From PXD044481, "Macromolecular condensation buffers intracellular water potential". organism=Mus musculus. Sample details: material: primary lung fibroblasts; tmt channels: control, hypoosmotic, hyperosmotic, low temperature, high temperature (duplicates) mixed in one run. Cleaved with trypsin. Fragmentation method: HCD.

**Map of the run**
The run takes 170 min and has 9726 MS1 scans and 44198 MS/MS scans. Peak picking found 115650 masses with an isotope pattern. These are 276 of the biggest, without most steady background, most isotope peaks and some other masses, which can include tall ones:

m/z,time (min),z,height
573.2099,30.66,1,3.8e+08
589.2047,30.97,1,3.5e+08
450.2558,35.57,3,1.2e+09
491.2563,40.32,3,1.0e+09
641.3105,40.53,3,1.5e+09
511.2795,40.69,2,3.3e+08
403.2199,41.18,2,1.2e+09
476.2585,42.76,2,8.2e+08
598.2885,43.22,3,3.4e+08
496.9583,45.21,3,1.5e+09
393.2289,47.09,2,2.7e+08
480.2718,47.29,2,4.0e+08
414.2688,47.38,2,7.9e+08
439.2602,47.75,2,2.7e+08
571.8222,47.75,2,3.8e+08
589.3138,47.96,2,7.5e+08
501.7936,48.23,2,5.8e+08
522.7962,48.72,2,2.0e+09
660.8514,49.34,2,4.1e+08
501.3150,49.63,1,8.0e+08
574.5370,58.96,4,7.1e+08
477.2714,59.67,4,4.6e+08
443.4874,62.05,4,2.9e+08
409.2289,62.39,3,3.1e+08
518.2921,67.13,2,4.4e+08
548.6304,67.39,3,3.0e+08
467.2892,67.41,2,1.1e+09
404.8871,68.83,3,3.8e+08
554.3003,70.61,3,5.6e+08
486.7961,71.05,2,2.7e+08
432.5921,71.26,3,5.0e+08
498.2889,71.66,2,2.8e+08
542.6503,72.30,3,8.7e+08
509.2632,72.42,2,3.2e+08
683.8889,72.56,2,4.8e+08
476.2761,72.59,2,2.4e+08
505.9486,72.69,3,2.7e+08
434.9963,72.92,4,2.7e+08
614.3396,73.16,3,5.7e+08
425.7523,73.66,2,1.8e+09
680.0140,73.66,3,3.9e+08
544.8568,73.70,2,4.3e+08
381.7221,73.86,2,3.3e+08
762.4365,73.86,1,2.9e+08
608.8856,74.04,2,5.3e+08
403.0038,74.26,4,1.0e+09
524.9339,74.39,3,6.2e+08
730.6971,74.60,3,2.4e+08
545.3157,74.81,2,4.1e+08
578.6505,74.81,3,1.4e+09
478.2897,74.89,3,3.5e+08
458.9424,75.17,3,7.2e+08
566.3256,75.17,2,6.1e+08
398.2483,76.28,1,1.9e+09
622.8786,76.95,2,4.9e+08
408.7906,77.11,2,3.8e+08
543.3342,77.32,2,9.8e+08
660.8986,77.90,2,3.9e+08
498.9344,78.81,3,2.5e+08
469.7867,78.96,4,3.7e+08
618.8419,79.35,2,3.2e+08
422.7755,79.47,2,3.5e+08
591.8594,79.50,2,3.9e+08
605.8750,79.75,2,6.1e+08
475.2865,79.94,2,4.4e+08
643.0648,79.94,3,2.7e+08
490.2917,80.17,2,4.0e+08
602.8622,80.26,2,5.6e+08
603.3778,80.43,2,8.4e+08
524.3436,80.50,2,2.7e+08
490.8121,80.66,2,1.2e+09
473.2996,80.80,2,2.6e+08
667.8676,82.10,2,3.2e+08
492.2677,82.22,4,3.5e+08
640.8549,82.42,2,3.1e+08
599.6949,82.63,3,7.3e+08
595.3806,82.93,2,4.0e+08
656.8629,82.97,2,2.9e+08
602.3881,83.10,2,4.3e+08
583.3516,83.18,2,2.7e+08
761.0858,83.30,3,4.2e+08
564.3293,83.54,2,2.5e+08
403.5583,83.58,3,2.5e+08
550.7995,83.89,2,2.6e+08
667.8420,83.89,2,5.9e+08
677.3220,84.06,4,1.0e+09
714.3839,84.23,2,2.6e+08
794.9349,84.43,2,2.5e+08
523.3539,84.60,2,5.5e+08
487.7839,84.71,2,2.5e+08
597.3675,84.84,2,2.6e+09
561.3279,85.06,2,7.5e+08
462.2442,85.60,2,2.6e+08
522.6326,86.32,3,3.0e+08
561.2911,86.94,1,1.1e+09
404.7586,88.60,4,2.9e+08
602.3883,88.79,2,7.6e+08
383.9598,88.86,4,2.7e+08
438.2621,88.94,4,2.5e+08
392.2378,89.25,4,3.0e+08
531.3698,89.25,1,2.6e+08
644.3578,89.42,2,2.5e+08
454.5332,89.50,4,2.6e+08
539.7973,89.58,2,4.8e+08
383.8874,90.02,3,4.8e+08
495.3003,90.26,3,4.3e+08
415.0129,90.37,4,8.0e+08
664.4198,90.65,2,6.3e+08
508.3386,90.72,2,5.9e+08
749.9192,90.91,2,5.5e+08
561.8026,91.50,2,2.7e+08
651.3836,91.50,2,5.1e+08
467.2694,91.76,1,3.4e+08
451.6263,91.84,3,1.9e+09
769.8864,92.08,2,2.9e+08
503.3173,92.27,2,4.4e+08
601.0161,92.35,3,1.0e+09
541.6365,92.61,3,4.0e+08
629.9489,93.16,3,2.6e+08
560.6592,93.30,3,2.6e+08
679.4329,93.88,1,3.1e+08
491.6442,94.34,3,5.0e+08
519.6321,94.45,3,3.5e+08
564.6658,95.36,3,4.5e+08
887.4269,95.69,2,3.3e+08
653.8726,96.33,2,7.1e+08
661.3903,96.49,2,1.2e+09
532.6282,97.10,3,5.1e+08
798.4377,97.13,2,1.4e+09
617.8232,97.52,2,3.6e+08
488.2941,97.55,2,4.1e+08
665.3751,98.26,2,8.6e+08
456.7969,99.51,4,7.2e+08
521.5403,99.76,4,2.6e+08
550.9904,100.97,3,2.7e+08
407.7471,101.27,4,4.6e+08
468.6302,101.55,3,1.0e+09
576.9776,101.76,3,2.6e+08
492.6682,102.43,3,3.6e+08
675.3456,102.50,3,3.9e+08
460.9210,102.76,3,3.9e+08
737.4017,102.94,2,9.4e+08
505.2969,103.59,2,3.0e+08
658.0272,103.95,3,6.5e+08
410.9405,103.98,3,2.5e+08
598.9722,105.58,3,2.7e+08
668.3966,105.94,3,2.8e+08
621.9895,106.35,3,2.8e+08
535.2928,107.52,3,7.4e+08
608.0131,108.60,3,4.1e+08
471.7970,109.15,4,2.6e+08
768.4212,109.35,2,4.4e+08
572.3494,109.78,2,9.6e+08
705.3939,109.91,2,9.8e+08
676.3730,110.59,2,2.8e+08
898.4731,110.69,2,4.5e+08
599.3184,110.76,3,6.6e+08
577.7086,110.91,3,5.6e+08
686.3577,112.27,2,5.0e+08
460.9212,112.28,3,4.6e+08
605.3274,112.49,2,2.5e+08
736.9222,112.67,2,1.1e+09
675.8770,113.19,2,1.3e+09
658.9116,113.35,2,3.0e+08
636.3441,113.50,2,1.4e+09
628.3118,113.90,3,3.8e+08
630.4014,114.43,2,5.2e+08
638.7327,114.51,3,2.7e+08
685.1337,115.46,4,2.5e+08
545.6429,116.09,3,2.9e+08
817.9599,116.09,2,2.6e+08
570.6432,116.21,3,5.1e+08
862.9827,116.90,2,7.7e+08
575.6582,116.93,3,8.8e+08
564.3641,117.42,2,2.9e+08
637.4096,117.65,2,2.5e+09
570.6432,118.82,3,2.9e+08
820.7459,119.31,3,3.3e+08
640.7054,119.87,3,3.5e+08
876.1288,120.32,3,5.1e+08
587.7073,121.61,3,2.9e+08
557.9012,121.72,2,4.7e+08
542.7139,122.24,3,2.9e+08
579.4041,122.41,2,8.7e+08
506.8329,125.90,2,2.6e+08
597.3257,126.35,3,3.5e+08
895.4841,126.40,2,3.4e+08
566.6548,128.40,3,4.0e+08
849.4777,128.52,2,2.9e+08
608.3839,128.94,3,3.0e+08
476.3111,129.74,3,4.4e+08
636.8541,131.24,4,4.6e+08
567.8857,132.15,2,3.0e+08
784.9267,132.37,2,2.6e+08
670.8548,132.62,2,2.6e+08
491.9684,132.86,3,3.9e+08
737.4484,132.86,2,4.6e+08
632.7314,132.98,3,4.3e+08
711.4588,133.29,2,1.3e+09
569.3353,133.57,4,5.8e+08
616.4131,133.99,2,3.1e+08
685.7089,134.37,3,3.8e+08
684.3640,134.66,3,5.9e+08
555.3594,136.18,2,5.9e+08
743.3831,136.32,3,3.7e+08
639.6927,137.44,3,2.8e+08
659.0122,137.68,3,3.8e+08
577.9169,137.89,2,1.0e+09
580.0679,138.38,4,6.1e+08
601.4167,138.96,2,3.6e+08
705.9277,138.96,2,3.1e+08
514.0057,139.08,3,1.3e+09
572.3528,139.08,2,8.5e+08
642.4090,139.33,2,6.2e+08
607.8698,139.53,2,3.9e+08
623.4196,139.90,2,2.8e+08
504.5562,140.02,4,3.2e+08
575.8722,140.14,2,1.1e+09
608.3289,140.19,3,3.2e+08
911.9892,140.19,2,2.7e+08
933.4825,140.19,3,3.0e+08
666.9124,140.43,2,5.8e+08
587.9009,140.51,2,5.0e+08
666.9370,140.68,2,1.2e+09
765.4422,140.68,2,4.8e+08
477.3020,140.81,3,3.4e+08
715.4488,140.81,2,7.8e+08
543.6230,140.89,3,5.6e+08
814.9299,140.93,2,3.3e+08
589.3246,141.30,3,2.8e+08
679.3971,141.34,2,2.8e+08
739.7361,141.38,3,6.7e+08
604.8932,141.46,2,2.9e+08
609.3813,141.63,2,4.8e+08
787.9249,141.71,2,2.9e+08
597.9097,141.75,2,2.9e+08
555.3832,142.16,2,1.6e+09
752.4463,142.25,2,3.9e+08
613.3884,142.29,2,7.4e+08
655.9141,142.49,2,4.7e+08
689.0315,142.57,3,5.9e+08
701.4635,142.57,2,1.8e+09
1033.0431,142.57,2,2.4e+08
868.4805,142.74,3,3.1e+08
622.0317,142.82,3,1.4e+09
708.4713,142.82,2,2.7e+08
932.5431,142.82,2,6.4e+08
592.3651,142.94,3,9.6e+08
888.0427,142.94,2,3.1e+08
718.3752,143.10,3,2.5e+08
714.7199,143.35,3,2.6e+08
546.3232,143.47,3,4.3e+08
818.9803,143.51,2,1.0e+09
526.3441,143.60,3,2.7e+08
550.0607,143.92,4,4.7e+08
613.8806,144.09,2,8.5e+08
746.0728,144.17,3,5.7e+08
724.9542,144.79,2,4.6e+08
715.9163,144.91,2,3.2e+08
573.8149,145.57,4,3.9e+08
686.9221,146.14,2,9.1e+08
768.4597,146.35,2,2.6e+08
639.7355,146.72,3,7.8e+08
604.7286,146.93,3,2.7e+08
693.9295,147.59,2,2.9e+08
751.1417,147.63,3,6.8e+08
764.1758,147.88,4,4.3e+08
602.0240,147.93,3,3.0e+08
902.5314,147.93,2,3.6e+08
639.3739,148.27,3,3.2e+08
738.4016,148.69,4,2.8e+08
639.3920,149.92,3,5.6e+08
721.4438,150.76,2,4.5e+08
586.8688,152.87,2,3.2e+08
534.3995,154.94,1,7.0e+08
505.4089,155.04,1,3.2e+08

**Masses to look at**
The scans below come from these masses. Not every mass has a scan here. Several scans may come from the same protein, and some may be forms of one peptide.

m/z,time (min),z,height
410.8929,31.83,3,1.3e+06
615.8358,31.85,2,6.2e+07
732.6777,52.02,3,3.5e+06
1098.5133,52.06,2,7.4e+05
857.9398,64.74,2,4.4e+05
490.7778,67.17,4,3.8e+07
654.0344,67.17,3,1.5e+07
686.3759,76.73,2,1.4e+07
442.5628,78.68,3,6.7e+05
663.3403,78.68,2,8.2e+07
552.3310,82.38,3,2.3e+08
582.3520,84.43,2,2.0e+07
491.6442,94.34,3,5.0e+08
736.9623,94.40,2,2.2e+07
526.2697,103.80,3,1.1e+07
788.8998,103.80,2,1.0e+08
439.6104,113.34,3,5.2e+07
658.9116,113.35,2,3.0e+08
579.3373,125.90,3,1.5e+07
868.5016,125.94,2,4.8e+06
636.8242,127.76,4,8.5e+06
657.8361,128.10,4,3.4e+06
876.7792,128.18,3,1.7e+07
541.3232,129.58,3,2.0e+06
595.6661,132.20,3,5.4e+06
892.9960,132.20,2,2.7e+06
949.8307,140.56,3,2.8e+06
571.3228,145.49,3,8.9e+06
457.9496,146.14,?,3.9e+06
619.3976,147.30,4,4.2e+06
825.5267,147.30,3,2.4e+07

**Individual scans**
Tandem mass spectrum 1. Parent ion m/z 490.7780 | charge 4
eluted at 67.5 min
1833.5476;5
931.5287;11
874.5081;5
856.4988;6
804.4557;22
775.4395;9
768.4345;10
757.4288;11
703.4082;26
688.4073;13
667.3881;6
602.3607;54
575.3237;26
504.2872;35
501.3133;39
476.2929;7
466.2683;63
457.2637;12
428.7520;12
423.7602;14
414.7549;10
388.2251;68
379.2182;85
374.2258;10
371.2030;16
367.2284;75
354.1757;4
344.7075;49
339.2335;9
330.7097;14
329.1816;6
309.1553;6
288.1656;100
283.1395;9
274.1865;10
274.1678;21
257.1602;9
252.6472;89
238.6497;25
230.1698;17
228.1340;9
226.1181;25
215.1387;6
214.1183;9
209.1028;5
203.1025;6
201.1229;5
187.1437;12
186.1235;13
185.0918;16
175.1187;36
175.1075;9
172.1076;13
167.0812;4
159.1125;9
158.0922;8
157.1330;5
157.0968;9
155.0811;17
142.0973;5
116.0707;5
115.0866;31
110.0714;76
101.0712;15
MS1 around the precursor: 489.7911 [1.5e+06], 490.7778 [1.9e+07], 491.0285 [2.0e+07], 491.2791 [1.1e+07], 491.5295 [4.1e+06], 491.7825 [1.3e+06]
Peptide call: [TMT6plex]-HHALSVGPQTTTLNVR, confident
From: Collagen alpha-1(XII) chain (Col12a1, Q60847)
Peaks accounted for:
101.07 → immonium Q
110.07 → immonium H
155.08 → internal GP
157.10 → internal VG
158.09 → y1-NH3
175.11 → internal TT-CO
175.12 → y1
185.09 → internal TT-H2O
186.12 → internal NV-CO
187.14 → internal TL-CO
201.12 → internal LS
203.10 → internal TT
209.10 → internal HA
214.12 → internal NV
215.14 → internal TL
226.12 → internal PQ
228.13 → internal LN
230.17 → intact tag
252.65 → b2++
257.16 → y2-NH3
274.19 → y2
283.14 → internal GPQ
288.17 → b3++
329.18 → internal TLN
339.23 → a1
344.71 → b4++
367.23 → b1
371.20 → y3-NH3
379.22 → b5-H2O++
388.23 → y3
428.75 → b6-H2O++
457.26 → b7-H2O++
466.27 → b7++
476.29 → a2
501.31 → y4
504.29 → b2
575.32 → b3
602.36 → y5
688.41 → b4
703.41 → y6
757.43 → b5-H2O
775.44 → b5
804.46 → y7
856.50 → b6-H2O
874.51 → b6
931.53 → b7

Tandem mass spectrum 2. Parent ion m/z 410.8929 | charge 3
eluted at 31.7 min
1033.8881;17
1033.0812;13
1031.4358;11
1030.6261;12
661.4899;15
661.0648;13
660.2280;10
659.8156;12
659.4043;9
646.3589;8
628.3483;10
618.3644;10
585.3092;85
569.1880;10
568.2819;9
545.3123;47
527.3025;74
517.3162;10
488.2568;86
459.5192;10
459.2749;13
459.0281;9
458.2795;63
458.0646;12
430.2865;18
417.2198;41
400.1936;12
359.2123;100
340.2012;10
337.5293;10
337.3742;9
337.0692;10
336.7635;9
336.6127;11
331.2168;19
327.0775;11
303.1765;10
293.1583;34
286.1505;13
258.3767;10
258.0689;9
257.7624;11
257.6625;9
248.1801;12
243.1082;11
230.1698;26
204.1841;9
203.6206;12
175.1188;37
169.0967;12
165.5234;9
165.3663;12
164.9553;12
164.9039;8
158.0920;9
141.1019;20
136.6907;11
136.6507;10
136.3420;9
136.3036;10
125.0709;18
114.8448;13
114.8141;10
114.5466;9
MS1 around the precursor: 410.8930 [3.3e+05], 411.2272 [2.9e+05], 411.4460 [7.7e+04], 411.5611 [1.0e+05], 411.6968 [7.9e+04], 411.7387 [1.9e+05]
Peptide call: [TMT6plex]-EVSTPANQR, confident
From: Collagen alpha-1(XII) chain (Col12a1, Q60847)
Peaks accounted for:
141.10 → internal PA-CO
158.09 → y1-NH3
169.10 → internal PA
175.12 → y1
230.17 → intact tag
243.11 → internal NQ
286.15 → y2-NH3
293.16 → y5++
303.18 → y2
331.22 → a1
359.21 → b1
400.19 → y3-NH3
417.22 → y3
430.29 → a2
458.28 → b2
488.26 → y4
517.32 → a3
527.30 → b3-H2O
545.31 → b3
568.28 → y5-NH3
585.31 → y5
618.36 → a4
628.35 → b4-H2O
646.36 → b4

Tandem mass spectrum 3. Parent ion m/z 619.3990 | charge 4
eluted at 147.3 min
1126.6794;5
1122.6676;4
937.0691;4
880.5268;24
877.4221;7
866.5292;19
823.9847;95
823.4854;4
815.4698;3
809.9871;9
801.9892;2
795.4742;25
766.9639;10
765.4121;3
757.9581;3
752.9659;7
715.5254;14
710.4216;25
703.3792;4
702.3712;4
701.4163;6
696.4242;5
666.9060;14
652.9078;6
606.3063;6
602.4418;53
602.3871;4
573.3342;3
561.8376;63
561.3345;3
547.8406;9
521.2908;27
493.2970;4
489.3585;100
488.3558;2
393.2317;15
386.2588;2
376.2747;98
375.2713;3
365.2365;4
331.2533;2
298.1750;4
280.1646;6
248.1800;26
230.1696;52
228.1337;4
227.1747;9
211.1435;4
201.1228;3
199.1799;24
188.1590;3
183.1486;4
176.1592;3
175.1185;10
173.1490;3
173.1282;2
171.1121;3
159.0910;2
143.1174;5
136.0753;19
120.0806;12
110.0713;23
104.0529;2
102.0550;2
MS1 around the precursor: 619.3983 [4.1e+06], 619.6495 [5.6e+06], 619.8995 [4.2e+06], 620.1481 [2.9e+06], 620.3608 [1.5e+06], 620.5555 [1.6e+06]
Peptide call: [TMT6plex]-YQPFK[TMT6plex]PLSIGGIIILK[TMT6plex], confident
From: 26S proteasome non-ATPase regulatory subunit 1 (Psmd1, Q3TXS7)
Peaks accounted for:
120.08 → immonium F
136.08 → immonium Y
143.12 → internal IG-CO
171.11 → internal IG
173.13 → internal LS-CO
183.15 → internal PL-CO
199.18 → internal II-CO
201.12 → internal LS
211.14 → internal PL
227.17 → internal II
228.13 → internal IGG
230.17 → intact tag
280.16 → internal PLS-H2O
298.18 → internal PLS
365.24 → a1
376.27 → y1
393.23 → b1
489.36 → y2
493.30 → a2
521.29 → b2
561.84 → b5++
602.39 → internal PFK[TMT6plex]
602.44 → y3
666.91 → b7++
701.42 → b8-H2O++
710.42 → b8++
715.53 → y4
757.96 → b9-H2O++
765.41 → b4
766.96 → b9++
795.47 → b10++
815.47 → b11-NH3++
823.98 → b11++
880.53 → b12++
937.07 → b13++
1122.67 → b5

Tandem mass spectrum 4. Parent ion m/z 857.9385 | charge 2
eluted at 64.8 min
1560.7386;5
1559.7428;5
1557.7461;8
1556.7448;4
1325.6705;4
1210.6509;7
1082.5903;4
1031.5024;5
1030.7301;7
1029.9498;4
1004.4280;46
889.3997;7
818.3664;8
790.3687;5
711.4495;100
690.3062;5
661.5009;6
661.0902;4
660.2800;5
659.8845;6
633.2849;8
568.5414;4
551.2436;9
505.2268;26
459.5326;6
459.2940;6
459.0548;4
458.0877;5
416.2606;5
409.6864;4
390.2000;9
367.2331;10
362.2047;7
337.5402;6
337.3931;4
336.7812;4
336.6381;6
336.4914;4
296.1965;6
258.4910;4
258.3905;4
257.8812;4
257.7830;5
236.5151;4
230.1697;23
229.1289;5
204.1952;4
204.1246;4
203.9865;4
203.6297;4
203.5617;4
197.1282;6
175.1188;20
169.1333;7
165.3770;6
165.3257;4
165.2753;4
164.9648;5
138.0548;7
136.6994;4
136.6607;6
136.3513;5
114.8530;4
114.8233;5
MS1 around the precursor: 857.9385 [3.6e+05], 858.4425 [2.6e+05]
Peptide call: [TMT6plex]-C[Carbamidomethyl]DQGQADPVVAVAR, confident
From: Huntingtin (Htt, P42859)
Peaks accounted for:
169.13 → internal PV-CO
175.12 → y1
197.13 → internal PV
229.13 → y2-NH3
230.17 → intact tag
296.20 → internal PVV
362.20 → a1
367.23 → internal PVVA
390.20 → b1
416.26 → y4
505.23 → b2
633.28 → b3
690.31 → b4
711.45 → y7
790.37 → a5
818.37 → b5
889.40 → b6
1004.43 → b7
1082.59 → y11
1210.65 → y12
1325.67 → y13

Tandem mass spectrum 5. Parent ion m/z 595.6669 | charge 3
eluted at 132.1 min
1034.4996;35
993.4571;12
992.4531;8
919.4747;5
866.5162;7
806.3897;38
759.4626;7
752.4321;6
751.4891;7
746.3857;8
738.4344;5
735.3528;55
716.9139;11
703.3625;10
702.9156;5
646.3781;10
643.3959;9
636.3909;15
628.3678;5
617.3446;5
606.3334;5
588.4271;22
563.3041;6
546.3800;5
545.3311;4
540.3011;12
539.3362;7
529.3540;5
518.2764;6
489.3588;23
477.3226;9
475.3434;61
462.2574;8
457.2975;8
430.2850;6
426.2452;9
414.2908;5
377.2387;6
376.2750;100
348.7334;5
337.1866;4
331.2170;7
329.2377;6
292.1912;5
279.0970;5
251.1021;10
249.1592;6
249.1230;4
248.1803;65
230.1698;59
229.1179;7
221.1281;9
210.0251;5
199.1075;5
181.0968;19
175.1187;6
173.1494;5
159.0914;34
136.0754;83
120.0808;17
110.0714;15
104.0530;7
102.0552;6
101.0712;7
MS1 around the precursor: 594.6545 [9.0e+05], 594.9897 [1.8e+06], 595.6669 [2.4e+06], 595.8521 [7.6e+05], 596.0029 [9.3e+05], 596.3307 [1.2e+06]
Peptide call: [TMT6plex]-TMTGDAIDYLVK[TMT6plex], confident
From: Collagen alpha-1(XII) chain (Col12a1, Q60847)
Peaks accounted for:
104.05 → immonium M
136.08 → immonium Y
229.12 → internal ID
230.17 → intact tag
251.10 → internal DY-CO
279.10 → internal DY
331.22 → b1
376.28 → y1
462.26 → b2
475.34 → y2
563.30 → b3
588.43 → y3
735.35 → b5
751.49 → y4
806.39 → b6
866.52 → y5
919.47 → b7
1034.50 → b8

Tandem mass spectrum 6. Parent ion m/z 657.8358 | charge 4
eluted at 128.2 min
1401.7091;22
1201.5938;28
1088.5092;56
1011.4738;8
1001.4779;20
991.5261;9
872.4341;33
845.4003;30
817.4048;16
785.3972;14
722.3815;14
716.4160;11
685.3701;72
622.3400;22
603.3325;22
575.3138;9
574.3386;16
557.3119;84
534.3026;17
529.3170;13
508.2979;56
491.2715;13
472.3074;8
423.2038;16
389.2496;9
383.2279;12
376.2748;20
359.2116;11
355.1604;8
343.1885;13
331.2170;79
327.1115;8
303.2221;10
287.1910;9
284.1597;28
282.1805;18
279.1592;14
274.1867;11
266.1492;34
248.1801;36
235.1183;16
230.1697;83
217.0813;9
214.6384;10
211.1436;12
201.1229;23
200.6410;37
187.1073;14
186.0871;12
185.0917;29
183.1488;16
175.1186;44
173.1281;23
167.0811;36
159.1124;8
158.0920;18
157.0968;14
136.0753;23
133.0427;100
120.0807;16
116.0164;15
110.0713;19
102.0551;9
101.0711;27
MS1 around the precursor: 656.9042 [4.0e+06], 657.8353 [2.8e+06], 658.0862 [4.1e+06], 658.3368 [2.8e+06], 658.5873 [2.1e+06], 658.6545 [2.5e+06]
Peptide call: [TMT6plex]-TPEQC[Carbamidomethyl]PSVVSLLSESYNPHVR, confident
From: 26S proteasome non-ATPase regulatory subunit 1 (Psmd1, Q3TXS7)
Peaks accounted for:
101.07 → immonium Q
102.06 → immonium E
110.07 → immonium H
133.04 → immonium C(cam)
136.08 → immonium Y
157.10 → internal PS-CO
158.09 → y1-NH3
159.11 → internal SV-CO
167.08 → internal PS-H2O
173.13 → internal SL-CO
175.12 → y1
185.09 → internal PS
187.11 → internal SV
201.12 → internal SL
217.08 → internal SE
230.17 → intact tag
235.12 → internal PH
266.15 → internal PSV-H2O
274.19 → y2
284.16 → internal PSV
303.22 → a1
331.22 → b1
355.16 → internal PEQ
383.23 → internal PSVV
491.27 → y4-NH3
508.30 → y4
529.32 → a3
557.31 → b3
622.34 → y5
685.37 → b4
785.40 → y6
817.40 → a5
845.40 → b5
872.43 → y7
1001.48 → y8
1011.47 → b7-H2O
1088.51 → y9
1201.59 → y10
1401.71 → y12

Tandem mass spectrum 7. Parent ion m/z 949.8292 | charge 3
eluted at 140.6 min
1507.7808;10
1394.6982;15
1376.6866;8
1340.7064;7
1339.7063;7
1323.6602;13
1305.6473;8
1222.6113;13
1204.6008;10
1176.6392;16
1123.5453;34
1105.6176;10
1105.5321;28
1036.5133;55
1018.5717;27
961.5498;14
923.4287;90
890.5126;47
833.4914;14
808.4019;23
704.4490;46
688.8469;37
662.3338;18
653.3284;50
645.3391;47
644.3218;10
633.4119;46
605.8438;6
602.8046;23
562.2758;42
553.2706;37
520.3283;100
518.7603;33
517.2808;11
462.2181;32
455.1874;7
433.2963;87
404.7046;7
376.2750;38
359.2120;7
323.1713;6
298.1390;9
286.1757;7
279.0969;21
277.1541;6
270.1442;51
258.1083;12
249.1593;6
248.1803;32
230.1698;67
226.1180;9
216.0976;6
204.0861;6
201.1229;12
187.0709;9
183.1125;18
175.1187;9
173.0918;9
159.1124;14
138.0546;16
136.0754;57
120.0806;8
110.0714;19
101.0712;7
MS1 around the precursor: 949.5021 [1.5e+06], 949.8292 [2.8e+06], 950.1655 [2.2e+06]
Peptide call: [TMT6plex]-EGTQYDLSVTALYASGAGEALSGK[TMT6plex] at M+1, confident
From: Collagen alpha-1(XII) chain (Col12a1, Q60847)
Peaks accounted for:
101.07 → immonium Q
136.08 → immonium Y
173.09 → internal TA
183.11 → internal LS-H2O
187.07 → internal GE
201.12 → internal LS
216.10 → internal ASG
230.17 → intact tag
249.16 → internal LY-CO
258.11 → internal AGE
277.15 → internal LY
279.10 → internal YD
286.18 → internal TAL
359.21 → b1
376.28 → y1
433.30 → y2
517.28 → b3
520.33 → y3
633.41 → y4
645.34 → b4
704.45 → y5
808.40 → b5
833.49 → y6
890.51 → y7
923.43 → b6
961.55 → y8
1018.57 → y9
1036.51 → b7
1105.53 → b8-H2O
1123.55 → b8
1176.64 → y11
1204.60 → b9-H2O
1222.61 → b9
1305.65 → b10-H2O
1323.66 → b10
1339.71 → y12
1340.71 → y12 13C
1376.69 → b11-H2O
1394.70 → b11
1507.78 → b12

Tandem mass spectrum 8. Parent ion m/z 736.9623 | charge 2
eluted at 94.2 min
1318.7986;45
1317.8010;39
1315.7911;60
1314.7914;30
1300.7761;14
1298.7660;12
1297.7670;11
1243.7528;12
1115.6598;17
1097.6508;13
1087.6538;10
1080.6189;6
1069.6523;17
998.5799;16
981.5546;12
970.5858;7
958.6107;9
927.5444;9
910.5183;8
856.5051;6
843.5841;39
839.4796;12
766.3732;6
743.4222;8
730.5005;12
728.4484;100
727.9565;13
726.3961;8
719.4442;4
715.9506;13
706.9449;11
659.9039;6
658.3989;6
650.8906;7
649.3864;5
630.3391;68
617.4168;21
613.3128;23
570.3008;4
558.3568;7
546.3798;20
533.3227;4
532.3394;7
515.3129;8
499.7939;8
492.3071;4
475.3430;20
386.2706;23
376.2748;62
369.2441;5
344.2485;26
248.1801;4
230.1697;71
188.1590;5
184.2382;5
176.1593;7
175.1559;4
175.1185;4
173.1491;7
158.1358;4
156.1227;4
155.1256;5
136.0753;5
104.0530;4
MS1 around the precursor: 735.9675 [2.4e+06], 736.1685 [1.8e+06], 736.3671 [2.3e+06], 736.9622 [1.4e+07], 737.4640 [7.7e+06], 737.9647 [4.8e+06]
Peptide call: [TMT6plex]-REDLLAAVK[TMT6plex], confident
From: Collagen alpha-1(XII) chain (Col12a1, Q60847)
Peaks accounted for:
230.17 → intact tag
376.27 → y1
386.27 → b1
475.34 → y2
499.79 → b7++
515.31 → b2
546.38 → y3
613.31 → b3-NH3
617.42 → y4
630.34 → b3
726.40 → b4-NH3
727.96 → p-H2O++
728.45 → p-NH3++
730.50 → y5
743.42 → b4
839.48 → b5-NH3
843.58 → y6
856.51 → b5
910.52 → b6-NH3
927.54 → b6
958.61 → y7
970.59 → a7
981.55 → b7-NH3
998.58 → b7
1069.65 → y8-H2O
1080.62 → b8-NH3
1087.65 → y8
1097.65 → b8

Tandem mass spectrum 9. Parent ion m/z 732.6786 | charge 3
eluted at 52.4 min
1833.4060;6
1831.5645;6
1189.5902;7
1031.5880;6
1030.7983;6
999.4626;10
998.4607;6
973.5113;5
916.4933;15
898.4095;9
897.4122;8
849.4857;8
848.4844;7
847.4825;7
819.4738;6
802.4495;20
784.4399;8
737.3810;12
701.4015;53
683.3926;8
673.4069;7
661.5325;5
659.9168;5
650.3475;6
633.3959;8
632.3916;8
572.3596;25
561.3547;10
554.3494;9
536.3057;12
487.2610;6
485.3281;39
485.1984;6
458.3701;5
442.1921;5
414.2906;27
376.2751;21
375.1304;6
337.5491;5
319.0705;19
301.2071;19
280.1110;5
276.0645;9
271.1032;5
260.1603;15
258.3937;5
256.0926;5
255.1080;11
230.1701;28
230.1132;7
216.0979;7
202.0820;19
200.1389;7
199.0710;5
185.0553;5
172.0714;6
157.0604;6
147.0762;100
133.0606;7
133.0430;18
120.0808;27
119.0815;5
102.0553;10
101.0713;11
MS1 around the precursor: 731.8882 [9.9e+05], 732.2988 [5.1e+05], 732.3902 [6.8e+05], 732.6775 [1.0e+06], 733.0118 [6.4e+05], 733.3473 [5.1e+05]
Peptide call: [TMT6plex]-ALASETNGTDSNGSNSSNIQ, confident
From: Protein phosphatase 3 catalytic subunit alpha (Ppp3ca, P63328)
Peaks accounted for:
101.07 → immonium Q
102.06 → immonium E
147.08 → y1
172.07 → internal NG
202.08 → internal SN
216.10 → internal TN
230.17 → intact tag
260.16 → y2
301.21 → b1
414.29 → b2
485.33 → b3
554.35 → b4-H2O
572.36 → b4
673.41 → a5
683.39 → b5-H2O
701.40 → b5
784.44 → b6-H2O
802.45 → b6
916.49 → b7
973.51 → b8
1189.59 → b10

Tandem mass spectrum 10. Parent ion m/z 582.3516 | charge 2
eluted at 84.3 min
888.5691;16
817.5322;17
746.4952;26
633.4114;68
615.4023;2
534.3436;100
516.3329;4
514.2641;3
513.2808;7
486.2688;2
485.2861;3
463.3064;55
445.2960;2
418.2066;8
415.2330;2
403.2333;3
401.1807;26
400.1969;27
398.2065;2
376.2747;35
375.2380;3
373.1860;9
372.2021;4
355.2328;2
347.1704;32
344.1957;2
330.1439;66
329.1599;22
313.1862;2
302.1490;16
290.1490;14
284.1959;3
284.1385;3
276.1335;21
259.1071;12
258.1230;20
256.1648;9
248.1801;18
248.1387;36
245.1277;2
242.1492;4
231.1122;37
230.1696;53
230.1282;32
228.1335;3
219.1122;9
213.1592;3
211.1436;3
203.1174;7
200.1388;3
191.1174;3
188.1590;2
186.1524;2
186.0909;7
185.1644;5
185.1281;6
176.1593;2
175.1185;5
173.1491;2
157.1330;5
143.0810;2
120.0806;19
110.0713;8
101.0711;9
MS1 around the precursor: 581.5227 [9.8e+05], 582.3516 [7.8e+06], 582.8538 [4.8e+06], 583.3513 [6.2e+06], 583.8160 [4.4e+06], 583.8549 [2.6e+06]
Peptide call: QFAALVASK[TMT6plex], confident
From: 26S proteasome non-ATPase regulatory subunit 1 (Psmd1, Q3TXS7)
Peaks accounted for:
101.07 → a1
120.08 → immonium F
143.08 → internal AA
157.13 → internal AL-CO
185.13 → internal AL
185.16 → internal LV-CO
191.12 → internal FA-CO
213.16 → internal LV
219.11 → internal FA
230.17 → intact tag
248.14 → a2
256.16 → internal AAL
258.12 → b2-H2O
259.11 → b2-NH3
276.13 → b2
284.20 → internal ALV
290.15 → internal FAA
329.16 → b3-H2O
330.14 → b3-NH3
347.17 → b3
355.23 → internal AALV
376.27 → y1
400.20 → b4-H2O
401.18 → b4-NH3
403.23 → internal FAAL
418.21 → b4
445.30 → y2-H2O
463.31 → y2
513.28 → b5-H2O
514.26 → b5-NH3
516.33 → y3-H2O
534.34 → y3
615.40 → y4-H2O
633.41 → y4
746.50 → y5
817.53 → y6
888.57 → y7

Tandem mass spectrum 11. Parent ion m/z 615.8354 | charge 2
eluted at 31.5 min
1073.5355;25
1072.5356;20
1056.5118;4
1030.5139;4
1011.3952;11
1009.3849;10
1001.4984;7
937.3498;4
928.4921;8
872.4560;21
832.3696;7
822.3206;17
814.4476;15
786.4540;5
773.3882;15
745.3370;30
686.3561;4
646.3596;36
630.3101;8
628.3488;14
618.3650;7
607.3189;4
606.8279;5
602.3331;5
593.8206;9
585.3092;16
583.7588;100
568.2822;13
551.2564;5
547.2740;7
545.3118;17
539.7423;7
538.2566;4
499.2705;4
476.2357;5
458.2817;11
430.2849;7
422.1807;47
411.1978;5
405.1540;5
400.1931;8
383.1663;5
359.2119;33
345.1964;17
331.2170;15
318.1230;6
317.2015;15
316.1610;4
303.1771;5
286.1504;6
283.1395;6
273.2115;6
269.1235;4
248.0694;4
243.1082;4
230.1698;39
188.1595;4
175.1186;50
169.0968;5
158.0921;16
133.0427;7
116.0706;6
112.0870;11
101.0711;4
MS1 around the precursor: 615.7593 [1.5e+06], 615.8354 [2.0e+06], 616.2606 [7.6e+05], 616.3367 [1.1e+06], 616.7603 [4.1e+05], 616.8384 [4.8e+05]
The same neutral mass as scan 2, in a different charge state and at about the same time. Shared peaks include that scan's b1, b2, b3, b4, y1, y2 and y5.
Peptide call: [TMT6plex]-EVSTPANQR, confident
From: Collagen alpha-1(XII) chain (Col12a1, Q60847)
Peaks accounted for:
101.07 → immonium Q
112.09 → immonium R-NH3
158.09 → y1-NH3
175.12 → y1
230.17 → intact tag
283.14 → internal PAN
286.15 → y2-NH3
303.18 → y2
331.22 → a1
359.21 → b1
400.19 → y3-NH3
411.20 → internal PANQ
430.28 → a2
458.28 → b2
545.31 → b3
568.28 → y5-NH3
585.31 → y5
606.83 → p-H2O++
607.32 → p-NH3++
618.37 → a4
628.35 → b4-H2O
646.36 → b4
686.36 → y6
773.39 → y7
786.45 → a6
814.45 → b6
872.46 → y8
928.49 → b7

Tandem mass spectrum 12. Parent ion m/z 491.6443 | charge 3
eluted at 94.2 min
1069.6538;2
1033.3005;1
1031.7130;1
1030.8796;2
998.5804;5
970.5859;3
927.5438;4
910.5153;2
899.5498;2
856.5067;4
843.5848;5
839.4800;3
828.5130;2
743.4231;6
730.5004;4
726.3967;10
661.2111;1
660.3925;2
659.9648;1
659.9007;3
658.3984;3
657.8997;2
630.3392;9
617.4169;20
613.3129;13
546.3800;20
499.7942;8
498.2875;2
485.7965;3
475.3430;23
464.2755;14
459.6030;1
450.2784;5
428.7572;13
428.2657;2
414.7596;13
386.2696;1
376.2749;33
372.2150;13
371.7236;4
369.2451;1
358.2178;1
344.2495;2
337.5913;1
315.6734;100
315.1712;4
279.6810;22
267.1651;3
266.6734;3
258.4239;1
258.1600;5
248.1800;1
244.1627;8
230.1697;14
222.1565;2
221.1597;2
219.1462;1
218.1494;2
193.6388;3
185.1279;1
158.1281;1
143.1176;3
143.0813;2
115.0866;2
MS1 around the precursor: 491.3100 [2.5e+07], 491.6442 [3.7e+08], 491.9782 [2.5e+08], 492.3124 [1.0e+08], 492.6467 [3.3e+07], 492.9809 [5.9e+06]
The same neutral mass as scan 8, at another charge and at about the same time. The peaks in common include scan 8's b7, b7++, y1, y2, y3, y4, y5 and y6.
Peptide call: [TMT6plex]-REDLLAAVK[TMT6plex], confident
From: Collagen alpha-1(XII) chain (Col12a1, Q60847)
Peaks accounted for:
115.09 → internal AA-CO
143.08 → internal AA
185.13 → internal LA
193.64 → b1++
230.17 → intact tag
258.16 → b2++
315.67 → b3++
372.22 → b4++
376.27 → y1
386.27 → b1
428.76 → b5++
464.28 → b6++
475.34 → y2
498.29 → b2-NH3
499.79 → b7++
546.38 → y3
613.31 → b3-NH3
617.42 → y4
630.34 → b3
726.40 → b4-NH3
730.50 → y5
743.42 → b4
828.51 → a5
839.48 → b5-NH3
843.58 → y6
856.51 → b5
899.55 → a6
910.52 → b6-NH3
927.54 → b6
970.59 → a7
998.58 → b7

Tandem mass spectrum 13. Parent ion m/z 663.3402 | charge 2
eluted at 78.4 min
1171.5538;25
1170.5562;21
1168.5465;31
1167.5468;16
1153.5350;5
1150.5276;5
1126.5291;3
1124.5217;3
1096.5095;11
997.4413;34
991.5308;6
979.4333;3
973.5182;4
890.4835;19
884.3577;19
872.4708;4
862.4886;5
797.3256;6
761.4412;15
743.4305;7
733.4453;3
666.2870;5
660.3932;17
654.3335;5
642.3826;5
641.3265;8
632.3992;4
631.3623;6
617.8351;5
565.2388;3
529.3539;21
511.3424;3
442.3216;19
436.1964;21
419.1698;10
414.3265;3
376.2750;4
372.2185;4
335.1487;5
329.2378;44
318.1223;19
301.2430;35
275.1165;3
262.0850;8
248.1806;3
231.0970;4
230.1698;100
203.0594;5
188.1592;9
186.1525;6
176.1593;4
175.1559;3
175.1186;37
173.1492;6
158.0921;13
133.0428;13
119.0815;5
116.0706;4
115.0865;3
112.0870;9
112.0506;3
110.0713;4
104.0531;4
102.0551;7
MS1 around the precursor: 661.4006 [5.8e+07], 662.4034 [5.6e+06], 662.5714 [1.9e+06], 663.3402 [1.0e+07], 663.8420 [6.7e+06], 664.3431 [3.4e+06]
Peptide call: [TMT6plex]-VLSMTETC[Carbamidomethyl]R, confident
From: 26S proteasome non-ATPase regulatory subunit 1 (Psmd1, Q3TXS7)
Peaks accounted for:
102.06 → immonium E
104.05 → immonium M
112.09 → immonium R-NH3
133.04 → immonium C(cam)
158.09 → y1-NH3
175.12 → y1
230.17 → intact tag
231.10 → internal TE
262.09 → internal TC[Carbamidomethyl]
301.24 → a1
318.12 → y2-NH3
329.24 → b1
335.15 → y2
414.33 → a2
419.17 → y3-NH3
436.20 → y3
442.32 → b2
511.34 → b3-H2O
529.35 → b3
565.24 → y4
632.40 → a4
642.38 → b4-H2O
654.33 → p-H2O++
660.39 → b4
666.29 → y5
733.45 → a5
743.43 → b5-H2O
761.44 → b5
797.33 → y6
862.49 → a6
872.47 → b6-H2O
884.36 → y7
890.48 → b6
973.52 → b7-H2O
979.43 → y8-H2O
991.53 → b7
997.44 → y8

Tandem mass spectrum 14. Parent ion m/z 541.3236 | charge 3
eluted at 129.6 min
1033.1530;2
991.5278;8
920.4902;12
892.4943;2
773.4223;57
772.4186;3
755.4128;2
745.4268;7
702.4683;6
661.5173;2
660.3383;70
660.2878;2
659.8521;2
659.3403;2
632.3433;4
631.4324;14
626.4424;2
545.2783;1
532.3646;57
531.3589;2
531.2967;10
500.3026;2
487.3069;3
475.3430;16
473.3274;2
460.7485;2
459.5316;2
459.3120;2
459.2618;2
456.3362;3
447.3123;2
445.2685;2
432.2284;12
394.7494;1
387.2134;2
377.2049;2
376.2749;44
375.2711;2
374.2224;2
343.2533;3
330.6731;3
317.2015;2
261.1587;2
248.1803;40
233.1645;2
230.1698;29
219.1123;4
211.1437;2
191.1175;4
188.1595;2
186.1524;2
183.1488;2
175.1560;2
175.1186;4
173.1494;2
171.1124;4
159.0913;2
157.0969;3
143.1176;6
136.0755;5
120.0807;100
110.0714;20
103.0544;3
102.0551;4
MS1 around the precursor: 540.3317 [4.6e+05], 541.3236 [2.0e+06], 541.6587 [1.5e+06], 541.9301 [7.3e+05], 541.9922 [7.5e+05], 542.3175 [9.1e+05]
Peptide call: [TMT6plex]-SDVEIFAVGVK[TMT6plex], confident
From: Collagen alpha-1(XII) chain (Col12a1, Q60847)
Peaks accounted for:
102.06 → immonium E
120.08 → immonium F
143.12 → internal AV-CO
157.10 → internal VG
171.11 → internal AV
191.12 → internal FA-CO
219.11 → internal FA
230.17 → intact tag
233.16 → internal IF-CO
261.16 → internal IF
317.20 → b1
376.27 → y1
432.23 → b2
475.34 → y2
531.30 → b3
532.36 → y3
631.43 → y4
632.34 → a4
660.34 → b4
702.47 → y5
745.43 → a5
755.41 → b5-H2O
773.42 → b5
892.49 → a6
920.49 → b6
991.53 → b7

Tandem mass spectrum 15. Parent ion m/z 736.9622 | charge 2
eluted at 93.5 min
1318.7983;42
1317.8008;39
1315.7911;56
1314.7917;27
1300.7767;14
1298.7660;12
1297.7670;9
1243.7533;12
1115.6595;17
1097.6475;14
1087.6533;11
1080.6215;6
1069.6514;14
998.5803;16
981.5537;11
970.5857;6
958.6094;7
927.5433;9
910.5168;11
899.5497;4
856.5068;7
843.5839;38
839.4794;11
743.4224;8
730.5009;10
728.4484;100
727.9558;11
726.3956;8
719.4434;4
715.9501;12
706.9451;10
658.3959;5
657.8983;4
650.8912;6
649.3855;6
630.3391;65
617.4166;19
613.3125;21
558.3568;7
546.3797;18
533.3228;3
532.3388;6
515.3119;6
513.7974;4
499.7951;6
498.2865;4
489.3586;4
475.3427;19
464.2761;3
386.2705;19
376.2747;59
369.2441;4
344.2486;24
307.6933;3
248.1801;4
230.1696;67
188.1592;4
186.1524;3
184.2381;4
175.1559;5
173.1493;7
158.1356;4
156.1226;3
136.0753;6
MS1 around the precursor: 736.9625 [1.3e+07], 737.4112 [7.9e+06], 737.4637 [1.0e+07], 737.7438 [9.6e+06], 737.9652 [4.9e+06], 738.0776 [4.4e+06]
Same precursor as scan 8. The peaks in common include that scan's y1, y2, y3, y4, y5, y6, y7 and y8.
Peptide call: [TMT6plex]-REDLLAAVK[TMT6plex], confident
From: Collagen alpha-1(XII) chain (Col12a1, Q60847)
Peaks accounted for:
230.17 → intact tag
376.27 → y1
386.27 → b1
464.28 → b6++
475.34 → y2
498.29 → b2-NH3
499.80 → b7++
515.31 → b2
546.38 → y3
613.31 → b3-NH3
617.42 → y4
630.34 → b3
726.40 → b4-NH3
727.96 → p-H2O++
728.45 → p-NH3++
730.50 → y5
743.42 → b4
839.48 → b5-NH3
843.58 → y6
856.51 → b5
899.55 → a6
910.52 → b6-NH3
927.54 → b6
958.61 → y7
970.59 → a7
981.55 → b7-NH3
998.58 → b7
1069.65 → y8-H2O
1080.62 → b8-NH3
1087.65 → y8
1097.65 → b8

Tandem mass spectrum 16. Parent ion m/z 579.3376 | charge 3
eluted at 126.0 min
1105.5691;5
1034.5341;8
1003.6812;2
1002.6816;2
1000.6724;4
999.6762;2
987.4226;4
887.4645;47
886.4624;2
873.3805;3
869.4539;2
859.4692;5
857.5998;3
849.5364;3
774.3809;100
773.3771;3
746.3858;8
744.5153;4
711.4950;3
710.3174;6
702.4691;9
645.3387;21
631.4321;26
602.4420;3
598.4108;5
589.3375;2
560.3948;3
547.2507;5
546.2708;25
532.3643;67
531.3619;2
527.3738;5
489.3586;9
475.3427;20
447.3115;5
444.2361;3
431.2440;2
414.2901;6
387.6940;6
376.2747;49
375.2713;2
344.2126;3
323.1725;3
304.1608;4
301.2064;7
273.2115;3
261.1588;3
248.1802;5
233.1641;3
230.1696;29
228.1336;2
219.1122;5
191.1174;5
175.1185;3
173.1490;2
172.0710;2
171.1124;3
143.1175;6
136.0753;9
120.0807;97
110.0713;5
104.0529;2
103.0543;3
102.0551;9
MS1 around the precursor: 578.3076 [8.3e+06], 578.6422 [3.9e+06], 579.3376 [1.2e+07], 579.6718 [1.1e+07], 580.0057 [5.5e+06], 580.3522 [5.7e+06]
Compared with scan 14, the neutral mass is about 114.04 Da heavier. Shared peaks include that scan's y1, y2, y3, y4 and y5. Moved by the same mass: scan 14's b1 to 431.24 (b2 here), b2 to 546.27 (b3 here), b3 to 645.34 (b4 here), b4 to 774.38 (b5 here), b5 to 887.46 (b6 here).
Peptide call: [TMT6plex]-NSDVEIFAVGVK[TMT6plex], confident
From: Collagen alpha-1(XII) chain (Col12a1, Q60847)
Peaks accounted for:
102.06 → immonium E
120.08 → immonium F
143.12 → internal AV-CO
171.11 → internal AV
191.12 → internal FA-CO
219.11 → internal FA
228.13 → internal AVG
230.17 → intact tag
233.16 → internal IF-CO
261.16 → internal IF
344.21 → b1
376.27 → y1
431.24 → b2
475.34 → y2
532.36 → y3
546.27 → b3
631.43 → y4
645.34 → b4
702.47 → y5
746.39 → a5
774.38 → b5
849.54 → y6
859.47 → a6
869.45 → b6-H2O
887.46 → b6
1034.53 → b7
1105.57 → b8

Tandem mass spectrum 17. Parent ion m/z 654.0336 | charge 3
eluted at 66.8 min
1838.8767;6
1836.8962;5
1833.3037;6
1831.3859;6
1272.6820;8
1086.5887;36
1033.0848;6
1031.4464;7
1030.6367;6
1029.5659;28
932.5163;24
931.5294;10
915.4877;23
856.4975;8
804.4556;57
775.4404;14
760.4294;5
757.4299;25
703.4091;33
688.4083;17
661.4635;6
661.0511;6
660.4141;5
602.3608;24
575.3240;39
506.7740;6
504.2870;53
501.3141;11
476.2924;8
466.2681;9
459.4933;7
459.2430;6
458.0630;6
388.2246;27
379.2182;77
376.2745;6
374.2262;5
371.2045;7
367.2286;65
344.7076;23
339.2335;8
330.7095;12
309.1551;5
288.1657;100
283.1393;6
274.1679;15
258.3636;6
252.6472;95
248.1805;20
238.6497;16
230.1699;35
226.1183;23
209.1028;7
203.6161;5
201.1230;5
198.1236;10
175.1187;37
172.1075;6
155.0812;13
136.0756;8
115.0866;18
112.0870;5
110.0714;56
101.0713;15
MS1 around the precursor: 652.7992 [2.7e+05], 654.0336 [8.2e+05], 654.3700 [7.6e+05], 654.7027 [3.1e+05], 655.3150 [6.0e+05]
Same neutral mass as scan 1, at another charge. Shared peaks include scan 1's b5, b7, b7++, y1, y4, y5, y6 and y7.
Peptide call: [TMT6plex]-HHALSVGPQTTTLNVR, confident
From: Collagen alpha-1(XII) chain (Col12a1, Q60847)
Peaks accounted for:
101.07 → immonium Q
110.07 → immonium H
112.09 → immonium R-NH3
155.08 → internal GP
175.12 → y1
198.12 → internal PQ-CO
201.12 → internal LS
209.10 → internal HA
226.12 → internal PQ
230.17 → intact tag
252.65 → b2++
283.14 → internal GPQ
288.17 → b3++
339.23 → a1
344.71 → b4++
367.23 → b1
371.20 → y3-NH3
379.22 → b5-H2O++
466.27 → b7++
476.29 → a2
501.31 → y4
504.29 → b2
506.77 → y9-NH3++
575.32 → b3
602.36 → y5
660.41 → a4
688.41 → b4
703.41 → y6
757.43 → b5-H2O
775.44 → b5
804.46 → y7
856.50 → b6-H2O
915.49 → y8-NH3
931.53 → b7
932.52 → y8
1029.57 → y9
1086.59 → y10
1272.68 → y12

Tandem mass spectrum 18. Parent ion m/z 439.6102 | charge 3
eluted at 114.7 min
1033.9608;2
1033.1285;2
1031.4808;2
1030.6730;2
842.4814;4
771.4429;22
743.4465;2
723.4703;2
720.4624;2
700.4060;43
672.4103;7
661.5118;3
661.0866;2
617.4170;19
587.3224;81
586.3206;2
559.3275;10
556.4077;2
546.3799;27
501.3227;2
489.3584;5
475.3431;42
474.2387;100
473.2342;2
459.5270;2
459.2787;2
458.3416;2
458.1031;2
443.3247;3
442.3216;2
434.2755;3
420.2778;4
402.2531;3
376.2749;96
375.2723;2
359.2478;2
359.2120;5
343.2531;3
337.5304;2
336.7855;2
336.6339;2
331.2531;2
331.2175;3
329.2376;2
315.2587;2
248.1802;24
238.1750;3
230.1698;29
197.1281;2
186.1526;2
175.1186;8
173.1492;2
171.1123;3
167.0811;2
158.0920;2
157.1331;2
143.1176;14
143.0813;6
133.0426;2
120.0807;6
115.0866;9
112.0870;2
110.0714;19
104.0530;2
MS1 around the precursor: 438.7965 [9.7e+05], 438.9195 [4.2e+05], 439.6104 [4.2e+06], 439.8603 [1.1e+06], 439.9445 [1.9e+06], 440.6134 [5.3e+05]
Relative to scan 15, the neutral mass is about 156.10 Da lighter. Shared peaks include that scan's y1, y2, y3 and y4. Moved by the same mass: that scan's b2 to 359.21 (b1 here), b3 to 474.24 (b2 here), b4 to 587.32 (b3 here), b5 to 700.41 (b4 here), b6 to 771.44 (b5 here).
Peptide call: [TMT6plex]-EDLLAAVK[TMT6plex], confident
From: Collagen alpha-1(XII) chain (Col12a1, Q60847)
Peaks accounted for:
115.09 → internal AA-CO
143.08 → internal AA
143.12 → internal AV-CO
171.11 → internal AV
230.17 → intact tag
238.18 → y2++
331.22 → a1
359.21 → b1
359.25 → y1-NH3
376.27 → y1
474.24 → b2
475.34 → y2
546.38 → y3
559.33 → a3
587.32 → b3
617.42 → y4
672.41 → a4
700.41 → b4
743.45 → a5
771.44 → b5
842.48 → b6

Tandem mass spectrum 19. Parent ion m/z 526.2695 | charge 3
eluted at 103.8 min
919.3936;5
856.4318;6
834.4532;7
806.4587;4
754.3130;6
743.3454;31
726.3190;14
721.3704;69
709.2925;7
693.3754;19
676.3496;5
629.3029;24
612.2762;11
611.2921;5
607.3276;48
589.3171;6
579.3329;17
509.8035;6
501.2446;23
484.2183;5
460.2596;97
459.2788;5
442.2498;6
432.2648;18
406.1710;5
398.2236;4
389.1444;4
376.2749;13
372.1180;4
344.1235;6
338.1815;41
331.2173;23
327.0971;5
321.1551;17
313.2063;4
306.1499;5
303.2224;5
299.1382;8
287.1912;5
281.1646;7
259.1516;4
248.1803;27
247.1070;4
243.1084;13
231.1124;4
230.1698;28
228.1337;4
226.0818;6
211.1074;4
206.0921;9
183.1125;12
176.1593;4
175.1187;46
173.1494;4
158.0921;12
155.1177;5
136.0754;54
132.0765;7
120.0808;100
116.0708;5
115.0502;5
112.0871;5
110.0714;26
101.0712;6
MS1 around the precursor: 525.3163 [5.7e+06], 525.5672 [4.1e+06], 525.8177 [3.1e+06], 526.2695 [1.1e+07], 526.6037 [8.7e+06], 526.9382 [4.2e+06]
Peptide call: [TMT6plex]-TEFNLNQYYR, confident
From: Collagen alpha-1(XII) chain (Col12a1, Q60847)
Peaks accounted for:
101.07 → immonium Q
112.09 → immonium R-NH3
120.08 → immonium F
136.08 → immonium Y
158.09 → y1-NH3
175.12 → y1
228.13 → internal NL
230.17 → intact tag
243.11 → internal NQ
303.22 → a1
321.16 → y2-NH3
331.22 → b1
338.18 → y2
406.17 → internal NQY
432.26 → a2
442.25 → b2-H2O
460.26 → b2
484.22 → y3-NH3
501.24 → y3
579.33 → a3
589.32 → b3-H2O
607.33 → b3
611.29 → y4-H2O
612.28 → y4-NH3
629.30 → y4
693.38 → a4
721.37 → b4
726.32 → y5-NH3
743.35 → y5
806.46 → a5
834.45 → b5
856.43 → y6

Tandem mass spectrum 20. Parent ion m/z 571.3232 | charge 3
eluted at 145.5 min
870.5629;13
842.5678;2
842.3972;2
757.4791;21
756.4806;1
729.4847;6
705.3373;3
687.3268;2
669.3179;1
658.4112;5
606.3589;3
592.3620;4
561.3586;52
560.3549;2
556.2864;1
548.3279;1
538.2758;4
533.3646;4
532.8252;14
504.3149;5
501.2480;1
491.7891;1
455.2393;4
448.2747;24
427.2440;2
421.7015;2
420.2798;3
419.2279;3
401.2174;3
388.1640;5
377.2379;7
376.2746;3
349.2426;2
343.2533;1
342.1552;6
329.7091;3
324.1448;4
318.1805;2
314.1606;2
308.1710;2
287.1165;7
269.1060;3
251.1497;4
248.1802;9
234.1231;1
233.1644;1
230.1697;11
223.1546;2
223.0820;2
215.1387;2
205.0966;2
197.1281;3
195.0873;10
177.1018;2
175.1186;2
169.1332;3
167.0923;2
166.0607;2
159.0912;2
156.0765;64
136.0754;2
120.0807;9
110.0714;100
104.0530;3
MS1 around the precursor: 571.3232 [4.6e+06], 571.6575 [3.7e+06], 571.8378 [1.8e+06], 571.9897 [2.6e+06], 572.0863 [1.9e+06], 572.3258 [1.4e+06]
Peptide call: [TMT6plex]-FALPVLHGFITMH, confident
From: Phosphatidylinositol-3-phosphatase SAC1 (Sacm1l, Q9EP69)
Peaks accounted for:
104.05 → immonium M
110.07 → immonium H
120.08 → immonium F
156.08 → y1
167.09 → internal HG-CO
169.13 → internal PV-CO
177.10 → internal GF-CO
195.09 → internal HG
197.13 → internal PV
205.10 → internal GF
215.14 → internal IT
223.15 → internal LH-CO
230.17 → intact tag
251.15 → internal LH
269.11 → y2-H2O
287.12 → y2
308.17 → internal LHG
318.18 → internal GFI
342.16 → internal HGF
349.24 → a1
377.24 → b1
388.16 → y3
419.23 → internal GFIT
420.28 → a2
421.70 → y7++
448.27 → b2
455.24 → internal LHGF
501.25 → y4
504.31 → b7++
532.83 → b8++
533.36 → a3
561.36 → b3
606.36 → b9++
658.41 → b4
687.33 → y6-H2O
705.34 → y6
729.48 → a5
757.48 → b5
842.40 → y7
842.57 → a6
870.56 → b6

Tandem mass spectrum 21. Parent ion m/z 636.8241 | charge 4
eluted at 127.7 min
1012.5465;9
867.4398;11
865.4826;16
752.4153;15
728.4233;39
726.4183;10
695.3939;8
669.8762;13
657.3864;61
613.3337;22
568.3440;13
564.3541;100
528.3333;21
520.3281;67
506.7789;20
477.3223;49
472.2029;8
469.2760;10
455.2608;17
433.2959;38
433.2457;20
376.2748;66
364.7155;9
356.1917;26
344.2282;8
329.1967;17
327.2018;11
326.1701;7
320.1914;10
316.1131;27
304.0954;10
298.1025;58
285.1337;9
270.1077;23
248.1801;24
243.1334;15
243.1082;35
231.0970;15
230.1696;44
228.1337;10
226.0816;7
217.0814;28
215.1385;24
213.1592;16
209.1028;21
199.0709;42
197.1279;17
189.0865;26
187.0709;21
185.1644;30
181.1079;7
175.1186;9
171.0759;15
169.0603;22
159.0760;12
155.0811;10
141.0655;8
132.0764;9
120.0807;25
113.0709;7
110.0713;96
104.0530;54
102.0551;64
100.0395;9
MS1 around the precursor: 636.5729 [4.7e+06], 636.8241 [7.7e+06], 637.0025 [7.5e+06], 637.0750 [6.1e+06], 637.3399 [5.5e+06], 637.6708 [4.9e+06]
Peptide call: [Acetyl]-GSELESAM[Oxidation]ETLINVFHAHSGK[TMT6plex], probable
From: Protein S100 (S100a1, Q91V77)
Peaks accounted for:
100.04 → b1
102.06 → immonium E
104.05 → immonium M
110.07 → immonium H
120.08 → immonium F
159.08 → a2
169.06 → b2-H2O
181.11 → internal HA-CO
187.07 → b2
189.09 → internal SE-CO
197.13 → internal TL-H2O
199.07 → internal SE-H2O
209.10 → internal HA
215.14 → internal TL
217.08 → internal SE
228.13 → internal IN
230.17 → intact tag
231.10 → internal ET
243.13 → internal EL
285.13 → internal FH
298.10 → b3-H2O
316.11 → b3
320.19 → y4-H2O++
327.20 → internal INV
329.20 → y4++
364.72 → y5++
376.27 → y1
433.25 → y6++
433.30 → y2
506.78 → y7++
520.33 → y3
613.33 → y9++
657.39 → y4
669.88 → y10++
726.42 → y11++
728.42 → y5
865.48 → y6
1012.55 → y7

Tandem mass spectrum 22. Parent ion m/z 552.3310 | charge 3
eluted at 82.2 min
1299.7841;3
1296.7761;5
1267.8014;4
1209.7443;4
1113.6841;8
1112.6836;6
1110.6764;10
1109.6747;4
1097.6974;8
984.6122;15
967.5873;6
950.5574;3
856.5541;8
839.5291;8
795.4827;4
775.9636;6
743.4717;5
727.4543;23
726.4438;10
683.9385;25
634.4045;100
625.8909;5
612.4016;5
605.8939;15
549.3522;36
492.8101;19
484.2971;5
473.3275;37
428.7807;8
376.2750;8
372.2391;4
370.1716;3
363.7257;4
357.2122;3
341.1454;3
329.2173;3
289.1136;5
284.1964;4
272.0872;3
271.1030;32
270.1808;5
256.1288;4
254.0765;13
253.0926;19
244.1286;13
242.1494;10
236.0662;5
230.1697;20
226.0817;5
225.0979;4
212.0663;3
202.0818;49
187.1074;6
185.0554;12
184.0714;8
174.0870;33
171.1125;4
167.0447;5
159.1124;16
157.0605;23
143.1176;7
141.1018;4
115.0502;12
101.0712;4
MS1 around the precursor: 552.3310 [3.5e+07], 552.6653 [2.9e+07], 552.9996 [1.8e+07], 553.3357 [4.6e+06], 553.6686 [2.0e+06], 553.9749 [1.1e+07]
Peptide call: no reliable match

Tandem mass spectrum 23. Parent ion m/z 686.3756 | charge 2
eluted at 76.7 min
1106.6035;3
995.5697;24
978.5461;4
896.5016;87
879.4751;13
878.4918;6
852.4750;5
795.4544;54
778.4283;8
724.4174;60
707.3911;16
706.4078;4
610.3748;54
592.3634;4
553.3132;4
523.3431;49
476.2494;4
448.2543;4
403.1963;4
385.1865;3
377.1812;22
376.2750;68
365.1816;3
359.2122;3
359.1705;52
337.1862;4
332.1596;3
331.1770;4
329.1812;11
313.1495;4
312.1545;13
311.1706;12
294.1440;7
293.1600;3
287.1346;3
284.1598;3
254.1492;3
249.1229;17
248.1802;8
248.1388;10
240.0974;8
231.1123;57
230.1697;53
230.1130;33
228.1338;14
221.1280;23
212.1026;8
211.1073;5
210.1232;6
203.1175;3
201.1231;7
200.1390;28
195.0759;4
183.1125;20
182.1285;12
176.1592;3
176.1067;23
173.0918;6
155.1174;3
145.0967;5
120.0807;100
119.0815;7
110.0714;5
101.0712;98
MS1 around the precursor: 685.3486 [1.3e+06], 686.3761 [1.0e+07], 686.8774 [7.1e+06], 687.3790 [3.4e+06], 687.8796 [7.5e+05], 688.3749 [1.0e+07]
Peptide call: FTQVTANSFK[TMT6plex], confident
From: Collagen alpha-1(XII) chain (Col12a1, Q60847)
Peaks accounted for:
101.07 → immonium Q
120.08 → immonium F
145.10 → internal TA-CO
173.09 → internal TA
183.11 → internal VT-H2O
200.14 → internal QV-CO
201.12 → internal VT
212.10 → internal TQ-H2O
221.13 → a2
228.13 → internal QV
230.11 → internal TQ
230.17 → intact tag
231.11 → b2-H2O
249.12 → b2
287.13 → internal TAN
311.17 → internal TQV-H2O
329.18 → internal TQV
359.17 → b3-H2O
376.28 → y1
377.18 → b3
448.25 → a4
476.25 → b4
523.34 → y2
553.31 → y8-H2O++
592.36 → y3-H2O
610.37 → y3
706.41 → y4-H2O
707.39 → y4-NH3
724.42 → y4
778.43 → y5-NH3
795.45 → y5
878.49 → y6-H2O
879.48 → y6-NH3
896.50 → y6
978.55 → y7-NH3
995.57 → y7
1106.60 → y8-NH3

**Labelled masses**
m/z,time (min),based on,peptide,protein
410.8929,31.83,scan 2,[TMT6plex]-EVSTPANQR,Col12a1
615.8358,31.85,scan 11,[TMT6plex]-EVSTPANQR,Col12a1
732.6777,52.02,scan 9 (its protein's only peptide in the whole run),[TMT6plex]-ALASETNGTDSNGSNSSNIQ,Ppp3ca (rests on one peptide)
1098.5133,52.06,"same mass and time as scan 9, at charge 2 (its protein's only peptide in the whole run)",[TMT6plex]-ALASETNGTDSNGSNSSNIQ,Ppp3ca (rests on one peptide)
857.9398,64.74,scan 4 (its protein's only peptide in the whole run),[TMT6plex]-C[Carbamidomethyl]DQGQADPVVAVAR,Htt (rests on one peptide)
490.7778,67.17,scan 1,[TMT6plex]-HHALSVGPQTTTLNVR,Col12a1
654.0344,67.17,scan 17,[TMT6plex]-HHALSVGPQTTTLNVR,Col12a1
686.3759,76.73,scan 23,FTQVTANSFK[TMT6plex],Col12a1
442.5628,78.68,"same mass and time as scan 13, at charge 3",[TMT6plex]-VLSMTETC[Carbamidomethyl]R,Psmd1
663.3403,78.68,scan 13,[TMT6plex]-VLSMTETC[Carbamidomethyl]R,Psmd1
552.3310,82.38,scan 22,unassigned,-
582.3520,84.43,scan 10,QFAALVASK[TMT6plex],Psmd1
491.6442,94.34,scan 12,[TMT6plex]-REDLLAAVK[TMT6plex],Col12a1
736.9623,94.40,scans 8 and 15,[TMT6plex]-REDLLAAVK[TMT6plex],Col12a1
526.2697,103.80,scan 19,[TMT6plex]-TEFNLNQYYR,Col12a1
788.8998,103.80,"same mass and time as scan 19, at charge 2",[TMT6plex]-TEFNLNQYYR,Col12a1
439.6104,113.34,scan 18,[TMT6plex]-EDLLAAVK[TMT6plex],Col12a1
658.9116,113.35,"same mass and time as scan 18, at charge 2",[TMT6plex]-EDLLAAVK[TMT6plex],Col12a1
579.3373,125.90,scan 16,[TMT6plex]-NSDVEIFAVGVK[TMT6plex],Col12a1
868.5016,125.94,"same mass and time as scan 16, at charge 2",[TMT6plex]-NSDVEIFAVGVK[TMT6plex],Col12a1
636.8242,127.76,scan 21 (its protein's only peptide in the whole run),[Acetyl]-GSELESAM[Oxidation]ETLINVFHAHSGK[TMT6plex],S100a1 (rests on one peptide)
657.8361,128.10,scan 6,[TMT6plex]-TPEQC[Carbamidomethyl]PSVVSLLSESYNPHVR,Psmd1
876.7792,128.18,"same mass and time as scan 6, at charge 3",[TMT6plex]-TPEQC[Carbamidomethyl]PSVVSLLSESYNPHVR,Psmd1
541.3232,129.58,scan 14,[TMT6plex]-SDVEIFAVGVK[TMT6plex],Col12a1
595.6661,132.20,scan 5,[TMT6plex]-TMTGDAIDYLVK[TMT6plex],Col12a1
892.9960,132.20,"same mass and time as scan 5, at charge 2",[TMT6plex]-TMTGDAIDYLVK[TMT6plex],Col12a1
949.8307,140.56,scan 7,[TMT6plex]-EGTQYDLSVTALYASGAGEALSGK[TMT6plex] at M+1,Col12a1
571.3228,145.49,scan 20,[TMT6plex]-FALPVLHGFITMH,Sacm1l
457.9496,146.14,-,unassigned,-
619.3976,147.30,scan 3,[TMT6plex]-YQPFK[TMT6plex]PLSIGGIIILK[TMT6plex],Psmd1
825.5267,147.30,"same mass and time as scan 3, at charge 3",[TMT6plex]-YQPFK[TMT6plex]PLSIGGIIILK[TMT6plex],Psmd1

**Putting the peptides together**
- Scans 1, 2, 5, 7, 8, 11, 12, 14, 15, 16, 17, 18, 19 and 23: 10 peptides of Collagen alpha-1(XII) chain (Col12a1, Q60847). These scans cover residues 190-208, 217-228, 377-392, 566-577, 640-649, 767-775 and 875-898 of its 3120 residues.
- Scans 3, 6, 10 and 13: 4 peptides of 26S proteasome non-ATPase regulatory subunit 1 (Psmd1, Q3TXS7). These scans cover residues 58-66, 629-649 and 891-915 of its 953 residues.